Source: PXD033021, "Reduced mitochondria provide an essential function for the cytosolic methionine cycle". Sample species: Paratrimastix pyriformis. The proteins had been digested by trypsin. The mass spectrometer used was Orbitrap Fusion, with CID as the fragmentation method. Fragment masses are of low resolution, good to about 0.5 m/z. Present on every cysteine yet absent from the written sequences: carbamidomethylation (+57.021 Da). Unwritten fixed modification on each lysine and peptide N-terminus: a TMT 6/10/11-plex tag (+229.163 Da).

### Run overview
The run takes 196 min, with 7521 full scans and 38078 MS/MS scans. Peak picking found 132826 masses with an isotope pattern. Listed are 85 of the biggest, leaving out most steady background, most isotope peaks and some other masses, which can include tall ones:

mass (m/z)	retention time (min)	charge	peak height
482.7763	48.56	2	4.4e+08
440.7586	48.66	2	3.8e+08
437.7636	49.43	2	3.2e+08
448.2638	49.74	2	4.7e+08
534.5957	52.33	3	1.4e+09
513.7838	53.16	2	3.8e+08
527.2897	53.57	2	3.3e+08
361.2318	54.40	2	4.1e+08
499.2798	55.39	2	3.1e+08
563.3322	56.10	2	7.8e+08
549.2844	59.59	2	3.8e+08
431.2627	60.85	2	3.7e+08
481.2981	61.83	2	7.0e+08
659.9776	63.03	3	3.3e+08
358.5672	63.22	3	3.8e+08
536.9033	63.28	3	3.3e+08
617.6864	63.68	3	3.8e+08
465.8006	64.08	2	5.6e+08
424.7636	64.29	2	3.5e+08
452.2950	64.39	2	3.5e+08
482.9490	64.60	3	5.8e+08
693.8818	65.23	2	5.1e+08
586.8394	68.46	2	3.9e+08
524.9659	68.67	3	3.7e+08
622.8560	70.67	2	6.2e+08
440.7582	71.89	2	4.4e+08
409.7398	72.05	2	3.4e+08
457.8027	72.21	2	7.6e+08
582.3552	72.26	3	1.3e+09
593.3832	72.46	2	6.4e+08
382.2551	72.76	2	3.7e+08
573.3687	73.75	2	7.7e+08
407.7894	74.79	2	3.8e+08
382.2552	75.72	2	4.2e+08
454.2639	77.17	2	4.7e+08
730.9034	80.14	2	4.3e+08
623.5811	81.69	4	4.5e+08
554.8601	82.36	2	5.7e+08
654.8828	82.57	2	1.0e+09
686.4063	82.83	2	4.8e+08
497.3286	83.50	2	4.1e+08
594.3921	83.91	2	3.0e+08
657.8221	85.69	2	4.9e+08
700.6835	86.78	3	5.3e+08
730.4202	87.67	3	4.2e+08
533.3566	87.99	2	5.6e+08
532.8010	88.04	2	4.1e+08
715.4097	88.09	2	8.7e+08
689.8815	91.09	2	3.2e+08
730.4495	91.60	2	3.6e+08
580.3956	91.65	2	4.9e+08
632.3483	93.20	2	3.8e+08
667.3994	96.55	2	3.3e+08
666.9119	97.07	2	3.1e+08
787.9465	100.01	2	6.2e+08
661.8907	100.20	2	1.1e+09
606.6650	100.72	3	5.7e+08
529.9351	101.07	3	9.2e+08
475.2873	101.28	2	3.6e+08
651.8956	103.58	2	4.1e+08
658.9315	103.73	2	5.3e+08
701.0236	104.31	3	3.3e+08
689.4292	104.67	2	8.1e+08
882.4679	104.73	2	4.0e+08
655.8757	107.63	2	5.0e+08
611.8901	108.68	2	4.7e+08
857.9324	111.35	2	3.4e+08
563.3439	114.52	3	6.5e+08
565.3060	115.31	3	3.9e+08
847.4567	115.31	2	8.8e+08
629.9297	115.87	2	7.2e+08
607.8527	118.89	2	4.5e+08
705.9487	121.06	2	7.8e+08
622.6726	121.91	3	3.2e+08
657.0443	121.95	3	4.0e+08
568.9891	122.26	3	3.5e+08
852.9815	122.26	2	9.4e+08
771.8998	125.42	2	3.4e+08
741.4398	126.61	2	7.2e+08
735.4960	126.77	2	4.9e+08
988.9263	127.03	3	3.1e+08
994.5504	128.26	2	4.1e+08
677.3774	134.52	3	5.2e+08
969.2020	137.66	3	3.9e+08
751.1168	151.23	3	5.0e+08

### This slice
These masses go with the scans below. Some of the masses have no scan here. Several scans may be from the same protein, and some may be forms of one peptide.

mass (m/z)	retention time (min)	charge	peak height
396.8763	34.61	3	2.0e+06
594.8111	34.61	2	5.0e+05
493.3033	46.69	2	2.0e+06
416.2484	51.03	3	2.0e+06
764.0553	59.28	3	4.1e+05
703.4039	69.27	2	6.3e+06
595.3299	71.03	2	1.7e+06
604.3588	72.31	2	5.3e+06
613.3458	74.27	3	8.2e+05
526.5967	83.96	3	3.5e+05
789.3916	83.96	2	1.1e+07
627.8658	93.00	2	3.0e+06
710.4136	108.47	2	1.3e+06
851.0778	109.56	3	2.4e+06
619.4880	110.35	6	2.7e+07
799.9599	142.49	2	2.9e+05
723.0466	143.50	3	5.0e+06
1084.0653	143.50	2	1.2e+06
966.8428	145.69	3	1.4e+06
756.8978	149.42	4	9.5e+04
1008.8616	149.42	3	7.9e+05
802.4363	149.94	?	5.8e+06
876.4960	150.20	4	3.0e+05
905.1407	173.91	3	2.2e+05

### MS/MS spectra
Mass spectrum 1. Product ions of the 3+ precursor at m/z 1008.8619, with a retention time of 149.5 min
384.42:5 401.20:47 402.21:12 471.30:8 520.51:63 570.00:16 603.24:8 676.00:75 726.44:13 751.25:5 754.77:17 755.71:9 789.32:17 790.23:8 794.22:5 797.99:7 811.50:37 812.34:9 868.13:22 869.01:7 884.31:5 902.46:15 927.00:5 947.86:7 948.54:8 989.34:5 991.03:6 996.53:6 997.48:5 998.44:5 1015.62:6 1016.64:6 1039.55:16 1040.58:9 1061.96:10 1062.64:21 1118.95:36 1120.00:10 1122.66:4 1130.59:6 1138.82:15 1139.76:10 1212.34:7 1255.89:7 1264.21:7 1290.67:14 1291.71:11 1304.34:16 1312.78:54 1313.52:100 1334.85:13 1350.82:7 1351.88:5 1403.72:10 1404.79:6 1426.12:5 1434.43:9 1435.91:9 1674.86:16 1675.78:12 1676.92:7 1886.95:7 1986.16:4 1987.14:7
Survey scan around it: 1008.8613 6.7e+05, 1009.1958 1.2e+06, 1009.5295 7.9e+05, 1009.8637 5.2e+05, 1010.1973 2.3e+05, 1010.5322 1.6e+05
Labelled peaks: 401.20 is y3 | 603.24 is y5 | 789.32 is y6 | 902.46 is y7 | 1015.62 is y8 | 1130.59 is y9 | 1290.67 is y10 | 1403.72 is y11 | 1674.86 is y14 | 1886.95 is y16 | 1986.16 is y17 | 471.30 is b2 | 726.44 is b4 | 1039.55 is b7 | 520.51 is b7(2+) | 1138.82 is b8 | 570.00 is b8(2+) | 1350.82 is b10 | 676.00 is b10(2+) | 754.77 is b12(2+) | 811.50 is b13(2+) | 868.13 is b14(2+) | 1061.96 is b17(2+) | 1118.95 is b18(2+) | 1312.78 is b21(2+) | 1426.12 is b23(2+) | 996.53 is b16-18(2+) | 402.21 is y3+i | 790.23 is y6+i | 1040.58 is b7+i | 1139.76 is b8+i | 1291.71 is y10+i | 1351.88 is b10+i | 1404.79 is y11+i | 1675.78 is y14+i
Interpretation: QIVRPTDVPDTGLLCDLLWSDPER
Assignment confidence: 99%
Protein: Serine/threonine-protein phosphatase (PAPYR_10054, A0ABQ8U9H9)

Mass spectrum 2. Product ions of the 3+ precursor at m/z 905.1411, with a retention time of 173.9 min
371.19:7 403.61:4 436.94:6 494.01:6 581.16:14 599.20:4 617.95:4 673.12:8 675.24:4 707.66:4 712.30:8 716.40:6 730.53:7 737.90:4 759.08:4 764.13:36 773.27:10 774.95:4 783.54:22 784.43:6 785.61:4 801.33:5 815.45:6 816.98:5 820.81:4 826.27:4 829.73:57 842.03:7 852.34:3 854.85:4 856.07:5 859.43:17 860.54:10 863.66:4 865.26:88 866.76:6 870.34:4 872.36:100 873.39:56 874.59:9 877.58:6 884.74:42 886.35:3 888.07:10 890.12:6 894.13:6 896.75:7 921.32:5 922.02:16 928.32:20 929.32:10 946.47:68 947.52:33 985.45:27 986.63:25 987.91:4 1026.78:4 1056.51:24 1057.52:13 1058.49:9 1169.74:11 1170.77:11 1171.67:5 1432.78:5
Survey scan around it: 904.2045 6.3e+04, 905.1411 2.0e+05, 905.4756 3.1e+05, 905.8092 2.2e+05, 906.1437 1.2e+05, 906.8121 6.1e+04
Labelled peaks: 872.36 is y7 | 985.45 is y8 | 1056.51 is y9 | 759.08 is y13(2+) | 884.74 is y16(2+) | 928.32 is y17(2+) | 859.43 is b6 | 946.47 is b7 | 673.12 is b11(2+) | 716.40 is b12(2+) | 773.27 is b13(2+) | 829.73 is b14(2+) | 865.26 is b15(2+) | 764.13 is b13-18(2+) | 856.07 is b15-18(2+) | 1169.74 is y10 or y22-17(2+) | 860.54 is b6+i | 873.39 is y7+i | 947.52 is b7+i | 1057.52 is y9+i
Interpretation: EDGSQLSPPGFSIIALPWADDIR
Assignment confidence: 90%
Protein: X-ray repair cross-complementing protein 5 (PAPYR_2269, A0ABQ8UV38)

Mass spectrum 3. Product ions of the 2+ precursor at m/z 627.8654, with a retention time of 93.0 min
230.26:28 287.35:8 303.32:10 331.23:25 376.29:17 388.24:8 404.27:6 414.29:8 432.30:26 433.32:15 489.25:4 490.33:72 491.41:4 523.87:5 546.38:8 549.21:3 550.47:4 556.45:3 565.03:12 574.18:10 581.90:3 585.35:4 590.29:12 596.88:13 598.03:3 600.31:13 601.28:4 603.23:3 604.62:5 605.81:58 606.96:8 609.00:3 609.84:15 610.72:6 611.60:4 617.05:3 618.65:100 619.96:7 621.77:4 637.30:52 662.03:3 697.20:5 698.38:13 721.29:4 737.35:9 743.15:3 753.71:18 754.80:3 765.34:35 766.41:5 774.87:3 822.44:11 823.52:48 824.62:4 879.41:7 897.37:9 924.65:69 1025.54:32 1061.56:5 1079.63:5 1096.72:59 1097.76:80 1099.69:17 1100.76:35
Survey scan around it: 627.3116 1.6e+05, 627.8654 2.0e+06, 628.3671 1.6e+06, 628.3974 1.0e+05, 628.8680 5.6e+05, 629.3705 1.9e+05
Labelled peaks: 376.29 is y1 | 433.32 is y2 | 490.33 is y3 | 637.30 is y4 | 823.52 is y5 | 924.65 is y6 | 331.23 is b1 | 432.30 is b2 | 765.34 is b4 | 822.44 is b5 | 879.41 is b6 | 414.29 is b2-18 | 600.31 is b3-18 | 303.32 is a1 | 404.27 is a2 | 590.29 is a3 | 618.65 is precursor-18(2+) | 491.41 is y3+i | 601.28 is b3-18+i | 766.41 is b4+i | 824.62 is y5+i
Interpretation: TTWFGGK
Assignment confidence: 99%
Protein: ALA-interacting subunit 1 (PAPYR_4761, A0ABQ8UKA3)

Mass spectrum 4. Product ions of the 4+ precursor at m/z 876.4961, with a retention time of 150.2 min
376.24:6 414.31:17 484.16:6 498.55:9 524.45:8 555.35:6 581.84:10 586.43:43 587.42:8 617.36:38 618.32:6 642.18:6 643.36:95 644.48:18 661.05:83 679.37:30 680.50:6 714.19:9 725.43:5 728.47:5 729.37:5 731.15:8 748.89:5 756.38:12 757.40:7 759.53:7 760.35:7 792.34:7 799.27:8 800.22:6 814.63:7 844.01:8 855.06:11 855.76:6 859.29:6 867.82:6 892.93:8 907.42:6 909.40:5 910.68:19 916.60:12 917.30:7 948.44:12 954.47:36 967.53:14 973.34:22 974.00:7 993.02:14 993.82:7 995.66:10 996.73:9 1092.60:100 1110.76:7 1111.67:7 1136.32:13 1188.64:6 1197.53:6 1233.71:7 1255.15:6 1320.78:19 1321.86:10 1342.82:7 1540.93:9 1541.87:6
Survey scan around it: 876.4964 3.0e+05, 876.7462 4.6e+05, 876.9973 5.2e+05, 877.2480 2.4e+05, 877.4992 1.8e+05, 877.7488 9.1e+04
Labelled peaks: 376.24 is y1 | 586.43 is y3 | 643.36 is y4 | 756.38 is y5 | 995.66 is y8 | 498.55 is y8(2+) | 1110.76 is y9 | 993.02 is y19(2+) | 1092.60 is y21(2+) | 414.31 is b2 | 679.37 is b5 | 581.84 is b10(2+) | 1233.71 is b11 | 617.36 is b11(2+) | 1320.78 is b12 | 661.05 is b12(2+) | 844.01 is b16(2+) | 892.93 is b17(2+) | 967.53 is b19-18(2+) | 587.42 is y3+i | 644.48 is y4+i | 680.50 is b5+i | 757.40 is y5+i | 1321.86 is b12+i
Interpretation: ALPPAPAEADASPTPAPAPVSALADPAALGPLK
Assignment confidence: 90%
Protein: ATP-dependent RNA helicase DEAH13 (PAPYR_4964, A0ABQ8UIW9)

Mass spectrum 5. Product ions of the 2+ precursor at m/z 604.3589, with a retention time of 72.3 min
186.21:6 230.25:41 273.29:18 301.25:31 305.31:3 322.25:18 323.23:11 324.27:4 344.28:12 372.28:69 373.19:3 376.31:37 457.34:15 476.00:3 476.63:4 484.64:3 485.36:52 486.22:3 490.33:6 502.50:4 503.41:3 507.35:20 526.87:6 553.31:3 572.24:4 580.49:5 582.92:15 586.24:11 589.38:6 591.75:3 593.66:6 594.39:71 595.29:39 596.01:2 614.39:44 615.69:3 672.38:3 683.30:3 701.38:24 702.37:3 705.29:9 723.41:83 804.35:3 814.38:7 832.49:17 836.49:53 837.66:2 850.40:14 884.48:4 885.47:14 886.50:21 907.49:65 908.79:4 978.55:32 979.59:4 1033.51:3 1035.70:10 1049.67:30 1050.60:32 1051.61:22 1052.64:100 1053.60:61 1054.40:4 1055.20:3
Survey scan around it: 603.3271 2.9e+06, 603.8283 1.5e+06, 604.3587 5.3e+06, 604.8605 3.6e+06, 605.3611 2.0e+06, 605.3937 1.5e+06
Labelled peaks: 376.31 is y1 | 507.35 is y2 | 594.39 is y3 | 723.41 is y4 | 836.49 is y5 | 907.49 is y6 | 301.25 is b1 | 372.28 is b2 | 485.36 is b3 | 614.39 is b4 | 701.38 is b5 | 832.49 is b6 | 490.33 is y2-17 | 814.38 is b6-18 | 273.29 is a1 | 344.28 is a2 | 457.34 is a3 | 373.19 is b2+i | 486.22 is b3+i | 702.37 is b5+i | 837.66 is y5+i
Interpretation: AAIESMK
Assignment confidence: 99%
Protein: X-ray repair cross-complementing protein 5 (PAPYR_2269, A0ABQ8UV38)

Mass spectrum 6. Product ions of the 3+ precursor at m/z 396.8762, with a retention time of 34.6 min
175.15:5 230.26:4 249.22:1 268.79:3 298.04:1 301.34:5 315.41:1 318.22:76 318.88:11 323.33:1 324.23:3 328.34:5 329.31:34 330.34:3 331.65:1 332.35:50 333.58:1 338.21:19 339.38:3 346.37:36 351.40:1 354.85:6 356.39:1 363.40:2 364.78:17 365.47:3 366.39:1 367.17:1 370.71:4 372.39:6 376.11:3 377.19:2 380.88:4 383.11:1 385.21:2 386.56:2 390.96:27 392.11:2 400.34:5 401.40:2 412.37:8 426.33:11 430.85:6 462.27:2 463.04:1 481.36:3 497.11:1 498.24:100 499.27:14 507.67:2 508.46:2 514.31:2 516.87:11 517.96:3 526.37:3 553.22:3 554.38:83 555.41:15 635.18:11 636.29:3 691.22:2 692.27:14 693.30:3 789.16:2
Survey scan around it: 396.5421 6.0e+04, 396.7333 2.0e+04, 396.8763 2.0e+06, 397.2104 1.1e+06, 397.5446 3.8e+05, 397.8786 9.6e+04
Labelled peaks: 175.15 is y1 | 338.21 is y2 | 498.24 is y3 | 635.18 is y4 | 318.22 is y4(2+) | 692.27 is y5 | 430.85 is y7(2+) | 329.31 is b1 | 400.34 is b2 | 554.38 is b4 | 346.37 is b5(2+) | 426.33 is b6(2+) | 268.79 is b4-18(2+) | 301.34 is a1 | 372.39 is a2 | 390.96 is precursor-18(3+) | 499.27 is y3+i | 555.41 is b4+i | 636.29 is y4+i | 693.30 is y5+i
Interpretation: VAPGHCYR
Assignment confidence: 99%
Protein: ATP-dependent RNA helicase DEAH13 (PAPYR_4964, A0ABQ8UIW9)

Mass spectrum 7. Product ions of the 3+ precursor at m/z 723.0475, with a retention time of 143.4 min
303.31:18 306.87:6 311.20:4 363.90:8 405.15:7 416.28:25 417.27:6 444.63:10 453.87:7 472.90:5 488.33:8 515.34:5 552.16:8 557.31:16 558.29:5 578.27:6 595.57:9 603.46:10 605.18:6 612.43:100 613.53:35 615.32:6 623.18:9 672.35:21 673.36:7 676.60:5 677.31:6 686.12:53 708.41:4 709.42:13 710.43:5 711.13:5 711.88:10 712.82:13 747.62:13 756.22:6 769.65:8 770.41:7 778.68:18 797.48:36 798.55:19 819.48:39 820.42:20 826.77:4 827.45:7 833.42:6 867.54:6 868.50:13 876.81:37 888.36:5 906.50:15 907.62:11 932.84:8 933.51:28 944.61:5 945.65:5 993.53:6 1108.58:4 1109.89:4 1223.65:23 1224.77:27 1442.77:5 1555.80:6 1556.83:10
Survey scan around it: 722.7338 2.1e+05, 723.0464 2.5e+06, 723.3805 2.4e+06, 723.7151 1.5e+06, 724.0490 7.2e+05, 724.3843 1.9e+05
Labelled peaks: 303.31 is y2 | 416.28 is y3 | 515.34 is y4 | 612.43 is y5 | 306.87 is y5(2+) | 363.90 is y6(2+) | 797.48 is y7 | 944.61 is y8 | 472.90 is y8(2+) | 557.31 is b3 | 672.35 is b4 | 819.48 is b5 | 906.50 is b6 | 993.53 is b7 | 1108.58 is b8 | 1223.65 is b9 | 686.12 is b10(2+) | 1555.80 is b12 | 778.68 is b12(2+) | 876.81 is b14(2+) | 708.41 is y6-18 | 709.42 is y6-17 | 603.46 is b9-18(2+) | 867.54 is b14-18(2+) | 712.82 is b11-18(2+) or b11-17(2+) | 417.27 is y3+i | 558.29 is b3+i | 613.53 is y5+i | 673.36 is b4+i | 710.43 is y6-17+i | 798.55 is y7+i | 820.42 is b5+i | 907.62 is b6+i
Interpretation: LTIDFSSDDFANPVIQR
Assignment confidence: 99%
Protein: X-ray repair cross-complementing protein 5 (PAPYR_2269, A0ABQ8UV38)

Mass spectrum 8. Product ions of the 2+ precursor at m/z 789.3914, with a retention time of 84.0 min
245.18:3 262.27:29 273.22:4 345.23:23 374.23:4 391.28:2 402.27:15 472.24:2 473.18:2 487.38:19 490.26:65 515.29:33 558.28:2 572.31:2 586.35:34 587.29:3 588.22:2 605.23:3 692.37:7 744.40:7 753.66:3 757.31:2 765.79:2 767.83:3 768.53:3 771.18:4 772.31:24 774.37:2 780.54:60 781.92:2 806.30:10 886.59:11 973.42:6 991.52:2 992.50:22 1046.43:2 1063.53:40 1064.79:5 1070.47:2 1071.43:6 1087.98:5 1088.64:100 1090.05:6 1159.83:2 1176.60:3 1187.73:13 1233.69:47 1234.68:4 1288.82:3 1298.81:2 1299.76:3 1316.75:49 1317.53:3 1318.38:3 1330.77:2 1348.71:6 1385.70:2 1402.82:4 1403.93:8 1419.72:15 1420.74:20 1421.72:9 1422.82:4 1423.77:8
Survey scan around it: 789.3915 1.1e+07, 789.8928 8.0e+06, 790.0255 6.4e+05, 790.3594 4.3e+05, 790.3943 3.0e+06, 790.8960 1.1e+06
Labelled peaks: 262.27 is y2 | 391.28 is y3 | 490.26 is y4 | 605.23 is y5 | 692.37 is y6 | 806.30 is y7 | 992.50 is y8 | 1063.53 is y9 | 1176.60 is y10 | 1233.69 is y11 | 345.23 is b1 | 402.27 is b2 | 515.29 is b3 | 586.35 is b4 | 772.31 is b5 | 886.59 is b6 | 973.42 is b7 | 1088.64 is b8 | 1187.73 is b9 | 1316.75 is b10 | 245.18 is y2-17 | 472.24 is y4-18 | 1046.43 is y9-17 | 1070.47 is b8-18 | 1071.43 is b8-17 | 1298.81 is b10-18 | 1299.76 is b10-17 | 1385.70 is b11-18 | 487.38 is a3 | 558.28 is a4 | 744.40 is a5 | 780.54 is precursor-18(2+) | 1234.68 is y11+i
Interpretation: DGIAWNSDVESR
Assignment confidence: 99%
Protein: ALA-interacting subunit 1 (PAPYR_4761, A0ABQ8UKA3)

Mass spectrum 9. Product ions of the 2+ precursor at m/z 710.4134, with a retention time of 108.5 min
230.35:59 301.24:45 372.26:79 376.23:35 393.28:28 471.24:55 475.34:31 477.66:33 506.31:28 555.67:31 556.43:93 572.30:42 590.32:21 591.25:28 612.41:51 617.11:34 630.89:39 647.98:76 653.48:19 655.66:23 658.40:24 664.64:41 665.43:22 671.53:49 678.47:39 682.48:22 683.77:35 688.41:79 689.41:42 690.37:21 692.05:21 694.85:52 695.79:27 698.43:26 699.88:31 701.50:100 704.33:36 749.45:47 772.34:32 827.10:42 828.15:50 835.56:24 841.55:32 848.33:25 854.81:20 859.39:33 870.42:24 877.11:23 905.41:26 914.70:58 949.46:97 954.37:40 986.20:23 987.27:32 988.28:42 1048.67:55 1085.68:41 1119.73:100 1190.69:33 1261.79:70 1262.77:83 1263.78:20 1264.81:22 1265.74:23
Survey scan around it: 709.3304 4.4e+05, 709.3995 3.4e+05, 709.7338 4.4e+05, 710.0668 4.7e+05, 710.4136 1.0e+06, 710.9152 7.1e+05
Labelled peaks: 749.45 is y6 | 848.33 is y7 | 949.46 is y8 | 475.34 is y8(2+) | 1048.67 is y9 | 1119.73 is y10 | 301.24 is b1 | 372.26 is b2 | 471.24 is b3 | 572.30 is b4 | 671.53 is b5 | 772.34 is b6 | 859.39 is b7 | 1085.68 is b9 | 653.48 is b5-18 | 701.50 is precursor-18(2+)
Interpretation: AAVTVTSLLCR
Assignment confidence: 99%
Protein: Uncharacterized protein (PAPYR_1274, A0ABQ8USI8)

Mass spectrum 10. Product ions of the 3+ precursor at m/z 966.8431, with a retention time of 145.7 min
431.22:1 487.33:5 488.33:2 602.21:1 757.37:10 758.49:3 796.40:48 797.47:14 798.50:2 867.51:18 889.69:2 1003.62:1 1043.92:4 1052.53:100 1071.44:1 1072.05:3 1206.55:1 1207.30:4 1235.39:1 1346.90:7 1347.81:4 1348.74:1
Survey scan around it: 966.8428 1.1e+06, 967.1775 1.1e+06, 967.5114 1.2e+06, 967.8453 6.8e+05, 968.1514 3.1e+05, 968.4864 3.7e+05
Labelled peaks: 487.33 is y5 | 796.40 is y8 | 1072.05 is y19(2+) | 431.22 is b2 | 757.37 is b5 | 1052.53 is b16(2+) | 488.33 is y5+i | 758.49 is b5+i | 797.47 is y8+i
Interpretation: SNPNDFPNIFVFRPLDPPDAAGIR
Assignment confidence: 90%
Protein: X-ray repair cross-complementing protein 5 (PAPYR_2269, A0ABQ8UV38)

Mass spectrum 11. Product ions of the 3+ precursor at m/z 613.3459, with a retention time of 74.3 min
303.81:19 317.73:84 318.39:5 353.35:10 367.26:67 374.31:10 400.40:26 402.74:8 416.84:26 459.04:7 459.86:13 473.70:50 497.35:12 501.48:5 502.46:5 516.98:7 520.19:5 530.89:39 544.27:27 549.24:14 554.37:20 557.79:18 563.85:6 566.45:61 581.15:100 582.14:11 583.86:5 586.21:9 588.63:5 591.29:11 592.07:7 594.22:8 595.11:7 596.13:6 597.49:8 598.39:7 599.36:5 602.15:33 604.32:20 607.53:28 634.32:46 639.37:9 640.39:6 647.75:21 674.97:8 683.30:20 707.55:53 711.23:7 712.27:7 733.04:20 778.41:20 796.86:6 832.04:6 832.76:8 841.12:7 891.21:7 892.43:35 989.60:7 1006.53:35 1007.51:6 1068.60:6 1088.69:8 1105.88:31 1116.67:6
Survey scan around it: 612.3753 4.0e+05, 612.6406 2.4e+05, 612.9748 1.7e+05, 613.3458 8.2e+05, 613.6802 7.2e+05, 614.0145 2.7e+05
Labelled peaks: 374.31 is y3 | 544.27 is y5 | 707.55 is y6 | 778.41 is y7 | 892.43 is y8 | 1006.53 is y9 | 400.40 is b2 | 497.35 is b3 | 634.32 is b4 | 317.73 is b4(2+) | 367.26 is b5(2+) | 416.84 is b6(2+) | 473.70 is b7(2+) | 530.89 is b8(2+) | 566.45 is b9(2+) | 647.75 is b10(2+) | 683.30 is b11(2+) | 733.04 is b12(2+) | 796.86 is b13(2+) | 557.79 is b9-17(2+) or b9-18(2+) | 607.53 is precursor-18(3+) | 1007.51 is y9+i
Interpretation: GIPHVVNNAYAVQAR
Assignment confidence: 99%
Protein: O-phosphoseryl-tRNA(Sec) selenium transferase (PAPYR_10362, A0ABQ8U7Y9)

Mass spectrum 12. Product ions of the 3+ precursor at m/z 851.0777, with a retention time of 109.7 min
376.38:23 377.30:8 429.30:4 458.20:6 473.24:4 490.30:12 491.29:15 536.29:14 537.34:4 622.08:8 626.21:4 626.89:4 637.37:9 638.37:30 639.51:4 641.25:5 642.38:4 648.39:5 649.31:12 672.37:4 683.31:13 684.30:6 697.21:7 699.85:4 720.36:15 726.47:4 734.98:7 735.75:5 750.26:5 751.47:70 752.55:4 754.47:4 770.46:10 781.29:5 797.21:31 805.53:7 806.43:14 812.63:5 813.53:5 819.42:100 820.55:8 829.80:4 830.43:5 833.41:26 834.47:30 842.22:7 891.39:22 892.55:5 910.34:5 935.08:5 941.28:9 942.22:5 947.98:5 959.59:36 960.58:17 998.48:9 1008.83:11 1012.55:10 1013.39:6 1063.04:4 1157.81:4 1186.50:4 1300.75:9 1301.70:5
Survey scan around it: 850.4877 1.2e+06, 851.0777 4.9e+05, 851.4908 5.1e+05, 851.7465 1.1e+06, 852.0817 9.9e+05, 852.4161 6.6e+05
Labelled peaks: 376.38 is y1 | 536.29 is y2 | 683.31 is y3 | 1012.55 is y6 | 797.21 is y12(2+) | 429.30 is b3 | 672.37 is b5 | 830.43 is b7 | 959.59 is b8 | 1300.75 is b11 | 734.98 is b13(2+) | 770.46 is b14(2+) | 935.08 is b17(2+) | 1008.83 is b18(2+) | 377.30 is y1+i | 537.34 is y2+i | 684.30 is y3+i | 960.58 is b8+i | 1013.39 is y6+i | 1301.70 is b11+i
Interpretation: GAAGWGTEPEDPAAAEEFCK
Assignment confidence: 99%
Protein: ATP-dependent RNA helicase DEAH13 (PAPYR_4964, A0ABQ8UIW9)

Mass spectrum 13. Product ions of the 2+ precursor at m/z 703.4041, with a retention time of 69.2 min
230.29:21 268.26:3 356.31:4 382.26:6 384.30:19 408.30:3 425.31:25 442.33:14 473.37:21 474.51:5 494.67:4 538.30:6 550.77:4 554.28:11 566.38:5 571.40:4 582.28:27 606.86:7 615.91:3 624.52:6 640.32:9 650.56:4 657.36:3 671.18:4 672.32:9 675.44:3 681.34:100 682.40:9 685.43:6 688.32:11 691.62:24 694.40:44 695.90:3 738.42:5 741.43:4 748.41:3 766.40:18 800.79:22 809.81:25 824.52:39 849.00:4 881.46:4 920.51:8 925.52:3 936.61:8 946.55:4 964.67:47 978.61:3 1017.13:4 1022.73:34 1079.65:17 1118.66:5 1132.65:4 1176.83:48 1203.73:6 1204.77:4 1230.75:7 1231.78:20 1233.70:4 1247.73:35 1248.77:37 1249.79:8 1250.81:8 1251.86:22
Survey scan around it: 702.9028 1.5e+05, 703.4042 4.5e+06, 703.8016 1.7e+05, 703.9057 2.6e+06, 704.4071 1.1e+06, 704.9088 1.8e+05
Labelled peaks: 442.33 is y4 | 640.32 is y6 | 824.52 is y8 | 925.52 is y9 | 1022.73 is y10 | 1079.65 is y11 | 384.30 is b2 | 582.28 is b4 | 766.40 is b6 | 964.67 is b8 | 1118.66 is b10 | 1231.78 is b11 | 425.31 is y4-17 | 748.41 is b6-18 | 946.55 is b8-18 | 356.31 is a2 | 554.28 is a4 | 936.61 is a8 | 1203.73 is a11 | 694.40 is precursor-18(2+)
Interpretation: PGPTPSPTPGLR
Assignment confidence: 99%
Protein: ALA-interacting subunit 1 (PAPYR_4761, A0ABQ8UKA3)

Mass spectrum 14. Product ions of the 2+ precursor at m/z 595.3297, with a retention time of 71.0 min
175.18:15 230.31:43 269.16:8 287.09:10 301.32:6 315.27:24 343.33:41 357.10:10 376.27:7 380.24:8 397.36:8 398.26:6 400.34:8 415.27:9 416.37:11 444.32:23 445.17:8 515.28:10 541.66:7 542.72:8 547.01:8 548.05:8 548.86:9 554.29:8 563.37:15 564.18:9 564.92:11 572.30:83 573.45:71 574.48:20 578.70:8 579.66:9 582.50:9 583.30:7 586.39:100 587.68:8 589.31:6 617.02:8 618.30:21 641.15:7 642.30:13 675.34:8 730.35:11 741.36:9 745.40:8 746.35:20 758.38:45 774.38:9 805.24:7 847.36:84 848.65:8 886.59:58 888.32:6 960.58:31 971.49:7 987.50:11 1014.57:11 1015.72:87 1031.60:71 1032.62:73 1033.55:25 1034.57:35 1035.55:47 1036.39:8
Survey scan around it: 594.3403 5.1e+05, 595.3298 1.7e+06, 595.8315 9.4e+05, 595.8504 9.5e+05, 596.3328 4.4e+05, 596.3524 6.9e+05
Labelled peaks: 175.18 is y1 | 618.30 is y4 | 746.35 is y5 | 847.36 is y6 | 343.33 is b1 | 444.32 is b2 | 572.30 is b3 | 758.38 is b4 | 886.59 is b5 | 1015.72 is b6 | 287.09 is y2-17 | 554.29 is b3-18 | 741.36 is b4-17 | 315.27 is a1 | 416.37 is a2 | 415.27 is y3-17 or y6-18(2+) | 586.39 is precursor-18(2+) | 445.17 is b2+i
Interpretation: LTQWQER
Assignment confidence: 99%
Protein: Uncharacterized protein (PAPYR_1274, A0ABQ8USI8)

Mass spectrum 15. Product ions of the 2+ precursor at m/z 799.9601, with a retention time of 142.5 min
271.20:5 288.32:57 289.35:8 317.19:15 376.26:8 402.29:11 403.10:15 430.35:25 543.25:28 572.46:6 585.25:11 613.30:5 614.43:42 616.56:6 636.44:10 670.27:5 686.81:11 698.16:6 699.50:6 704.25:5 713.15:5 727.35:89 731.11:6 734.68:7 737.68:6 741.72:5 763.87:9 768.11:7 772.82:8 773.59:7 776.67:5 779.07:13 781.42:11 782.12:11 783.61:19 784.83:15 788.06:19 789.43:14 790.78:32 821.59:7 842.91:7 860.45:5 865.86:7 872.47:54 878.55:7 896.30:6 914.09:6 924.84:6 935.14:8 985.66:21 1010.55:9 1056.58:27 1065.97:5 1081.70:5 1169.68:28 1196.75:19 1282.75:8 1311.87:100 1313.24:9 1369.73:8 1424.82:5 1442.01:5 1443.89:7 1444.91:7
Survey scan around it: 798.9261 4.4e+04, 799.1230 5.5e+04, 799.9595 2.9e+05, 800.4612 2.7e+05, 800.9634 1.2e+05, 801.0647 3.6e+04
Relative to scan 2, this peptide measures about 1114.50 Da lighter. The peaks in common include scan 2's y7, y8 and y9.
Labelled peaks: 288.32 is y2 | 403.10 is y3 | 872.47 is y7 | 985.66 is y8 | 1056.58 is y9 | 1169.68 is y10 | 585.25 is y10(2+) | 1282.75 is y11 | 317.19 is b1 | 430.35 is b2 | 543.25 is b3 | 614.43 is b4 | 727.35 is b5 | 1010.55 is b7 | 1081.70 is b8 | 1196.75 is b9 | 1311.87 is b10 | 1424.82 is b11 | 271.20 is y2-17 | 402.29 is a2 | 699.50 is a5 | 790.78 is precursor-18(2+)
Interpretation: SIIALPWADDIR
Assignment confidence: 99%
Protein: X-ray repair cross-complementing protein 5 (PAPYR_2269, A0ABQ8UV38)

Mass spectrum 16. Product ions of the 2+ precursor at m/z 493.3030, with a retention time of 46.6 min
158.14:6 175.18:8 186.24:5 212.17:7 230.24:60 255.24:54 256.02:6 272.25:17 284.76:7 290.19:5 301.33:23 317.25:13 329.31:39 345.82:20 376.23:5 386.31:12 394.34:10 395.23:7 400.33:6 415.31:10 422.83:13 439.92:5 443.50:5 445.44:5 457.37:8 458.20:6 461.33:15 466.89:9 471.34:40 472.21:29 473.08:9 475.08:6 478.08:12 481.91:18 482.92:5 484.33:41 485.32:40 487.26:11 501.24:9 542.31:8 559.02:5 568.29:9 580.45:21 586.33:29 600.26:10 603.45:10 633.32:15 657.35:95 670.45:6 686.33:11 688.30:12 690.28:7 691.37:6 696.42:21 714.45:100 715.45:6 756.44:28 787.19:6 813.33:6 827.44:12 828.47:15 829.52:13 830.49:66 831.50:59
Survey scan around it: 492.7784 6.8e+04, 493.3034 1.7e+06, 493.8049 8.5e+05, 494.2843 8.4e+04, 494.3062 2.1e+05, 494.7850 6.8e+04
Labelled peaks: 175.18 is y1 | 272.25 is y2 | 400.33 is y3 | 501.24 is y4 | 600.26 is y5 | 657.35 is y6 | 386.31 is b2 | 586.33 is b4 | 714.45 is b5 | 158.14 is y1-17 | 568.29 is b4-18 | 696.42 is b5-18 | 301.33 is a1 | 457.37 is a3 | 329.31 is b1 or y6(2+) | 484.33 is precursor-18(2+) | 715.45 is b5+i
Interpretation: VGVTQPR
Assignment confidence: 99%
Protein: ATP-dependent RNA helicase DEAH13 (PAPYR_4964, A0ABQ8UIW9)

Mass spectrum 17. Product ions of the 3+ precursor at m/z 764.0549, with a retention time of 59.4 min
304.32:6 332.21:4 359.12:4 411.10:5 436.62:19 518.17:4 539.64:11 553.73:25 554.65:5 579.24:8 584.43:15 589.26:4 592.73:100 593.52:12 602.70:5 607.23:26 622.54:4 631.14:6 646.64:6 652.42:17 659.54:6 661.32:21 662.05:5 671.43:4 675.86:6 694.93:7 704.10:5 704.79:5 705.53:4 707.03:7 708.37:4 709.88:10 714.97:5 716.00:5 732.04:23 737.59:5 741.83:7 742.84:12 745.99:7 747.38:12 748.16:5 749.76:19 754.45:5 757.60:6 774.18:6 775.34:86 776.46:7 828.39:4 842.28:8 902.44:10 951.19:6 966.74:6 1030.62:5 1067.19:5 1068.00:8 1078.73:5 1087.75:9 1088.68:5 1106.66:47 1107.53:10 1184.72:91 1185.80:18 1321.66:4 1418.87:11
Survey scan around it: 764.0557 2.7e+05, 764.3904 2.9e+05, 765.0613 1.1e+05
Labelled peaks: 902.44 is y7 | 1030.62 is y8 | 1087.75 is y9 | 1184.72 is y10 | 592.73 is y10(2+) | 1321.66 is y11 | 661.32 is y11(2+) | 1418.87 is y12 | 709.88 is y12(2+) | 966.74 is y17(2+) | 359.12 is b1 | 607.23 is b3 | 775.34 is b5 | 1106.66 is b8 | 553.73 is b8(2+) | 631.14 is b10(2+) | 694.93 is b11(2+) | 951.19 is b15(2+) | 652.42 is y11-18(2+) | 747.38 is a5 | 776.46 is b5+i | 1107.53 is b8+i | 1185.80 is y10+i
Interpretation: ETFPAPPHPGQQQQQQSR
Assignment confidence: 99%
Protein: ATP-dependent RNA helicase DEAH13 (PAPYR_4964, A0ABQ8UIW9)

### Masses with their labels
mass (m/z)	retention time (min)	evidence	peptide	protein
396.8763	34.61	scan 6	VAPGHCYR	ATP-dependent RNA helicase DEAH13 (A0ABQ8UIW9)
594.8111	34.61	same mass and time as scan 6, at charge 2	VAPGHCYR	ATP-dependent RNA helicase DEAH13 (A0ABQ8UIW9)
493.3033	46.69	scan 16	VGVTQPR	ATP-dependent RNA helicase DEAH13 (A0ABQ8UIW9)
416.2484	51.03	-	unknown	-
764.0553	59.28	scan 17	ETFPAPPHPGQQQQQQSR	ATP-dependent RNA helicase DEAH13 (A0ABQ8UIW9)
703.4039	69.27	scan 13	PGPTPSPTPGLR	ALA-interacting subunit 1 (A0ABQ8UKA3)
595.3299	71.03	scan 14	LTQWQER	Uncharacterized protein (A0ABQ8USI8)
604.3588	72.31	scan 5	AAIESMK	X-ray repair cross-complementing protein 5 (A0ABQ8UV38)
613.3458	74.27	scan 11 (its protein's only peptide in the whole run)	GIPHVVNNAYAVQAR	O-phosphoseryl-tRNA(Sec) selenium transferase (A0ABQ8U7Y9) (rests on one peptide)
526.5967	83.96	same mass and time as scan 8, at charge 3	DGIAWNSDVESR	ALA-interacting subunit 1 (A0ABQ8UKA3)
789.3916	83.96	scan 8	DGIAWNSDVESR	ALA-interacting subunit 1 (A0ABQ8UKA3)
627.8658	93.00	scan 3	TTWFGGK	ALA-interacting subunit 1 (A0ABQ8UKA3)
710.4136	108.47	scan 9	AAVTVTSLLCR	Uncharacterized protein (A0ABQ8USI8)
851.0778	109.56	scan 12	GAAGWGTEPEDPAAAEEFCK	ATP-dependent RNA helicase DEAH13 (A0ABQ8UIW9)
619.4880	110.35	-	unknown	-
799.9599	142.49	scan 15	SIIALPWADDIR	X-ray repair cross-complementing protein 5 (A0ABQ8UV38)
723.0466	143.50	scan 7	LTIDFSSDDFANPVIQR	X-ray repair cross-complementing protein 5 (A0ABQ8UV38)
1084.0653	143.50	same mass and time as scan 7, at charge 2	LTIDFSSDDFANPVIQR	X-ray repair cross-complementing protein 5 (A0ABQ8UV38)
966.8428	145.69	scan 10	SNPNDFPNIFVFRPLDPPDAAGIR	X-ray repair cross-complementing protein 5 (A0ABQ8UV38)
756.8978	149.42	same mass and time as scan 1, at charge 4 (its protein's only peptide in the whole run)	QIVRPTDVPDTGLLCDLLWSDPER	Serine/threonine-protein phosphatase (A0ABQ8U9H9) (rests on one peptide)
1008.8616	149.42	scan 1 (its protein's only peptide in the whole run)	QIVRPTDVPDTGLLCDLLWSDPER	Serine/threonine-protein phosphatase (A0ABQ8U9H9) (rests on one peptide)
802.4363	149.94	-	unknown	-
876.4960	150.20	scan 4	ALPPAPAEADASPTPAPAPVSALADPAALGPLK	ATP-dependent RNA helicase DEAH13 (A0ABQ8UIW9)
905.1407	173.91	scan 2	EDGSQLSPPGFSIIALPWADDIR	X-ray repair cross-complementing protein 5 (A0ABQ8UV38)

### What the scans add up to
- Scans 2, 5, 7, 10 and 15: 5 peptides of X-ray repair cross-complementing protein 5 (PAPYR_2269, A0ABQ8UV38). These scans cover residues 77-83, 105-128, 483-505 and 531-547 of its 721 residues.
- Scans 3, 8 and 13: 3 peptides of ALA-interacting subunit 1 (PAPYR_4761, A0ABQ8UKA3). These scans cover residues 2-13, 181-192 and 261-267 of its 340 residues.
- Scans 4, 6, 12, 16 and 17: 5 peptides of ATP-dependent RNA helicase DEAH13 (PAPYR_4964, A0ABQ8UIW9). These scans cover residues 212-218, 384-416, 467-484, 875-882 and 1153-1172 of its 1332 residues.
- Scans 9 and 14: 2 peptides of Uncharacterized protein (PAPYR_1274, A0ABQ8USI8). These scans cover residues 120-126 and 237-247 of its 371 residues.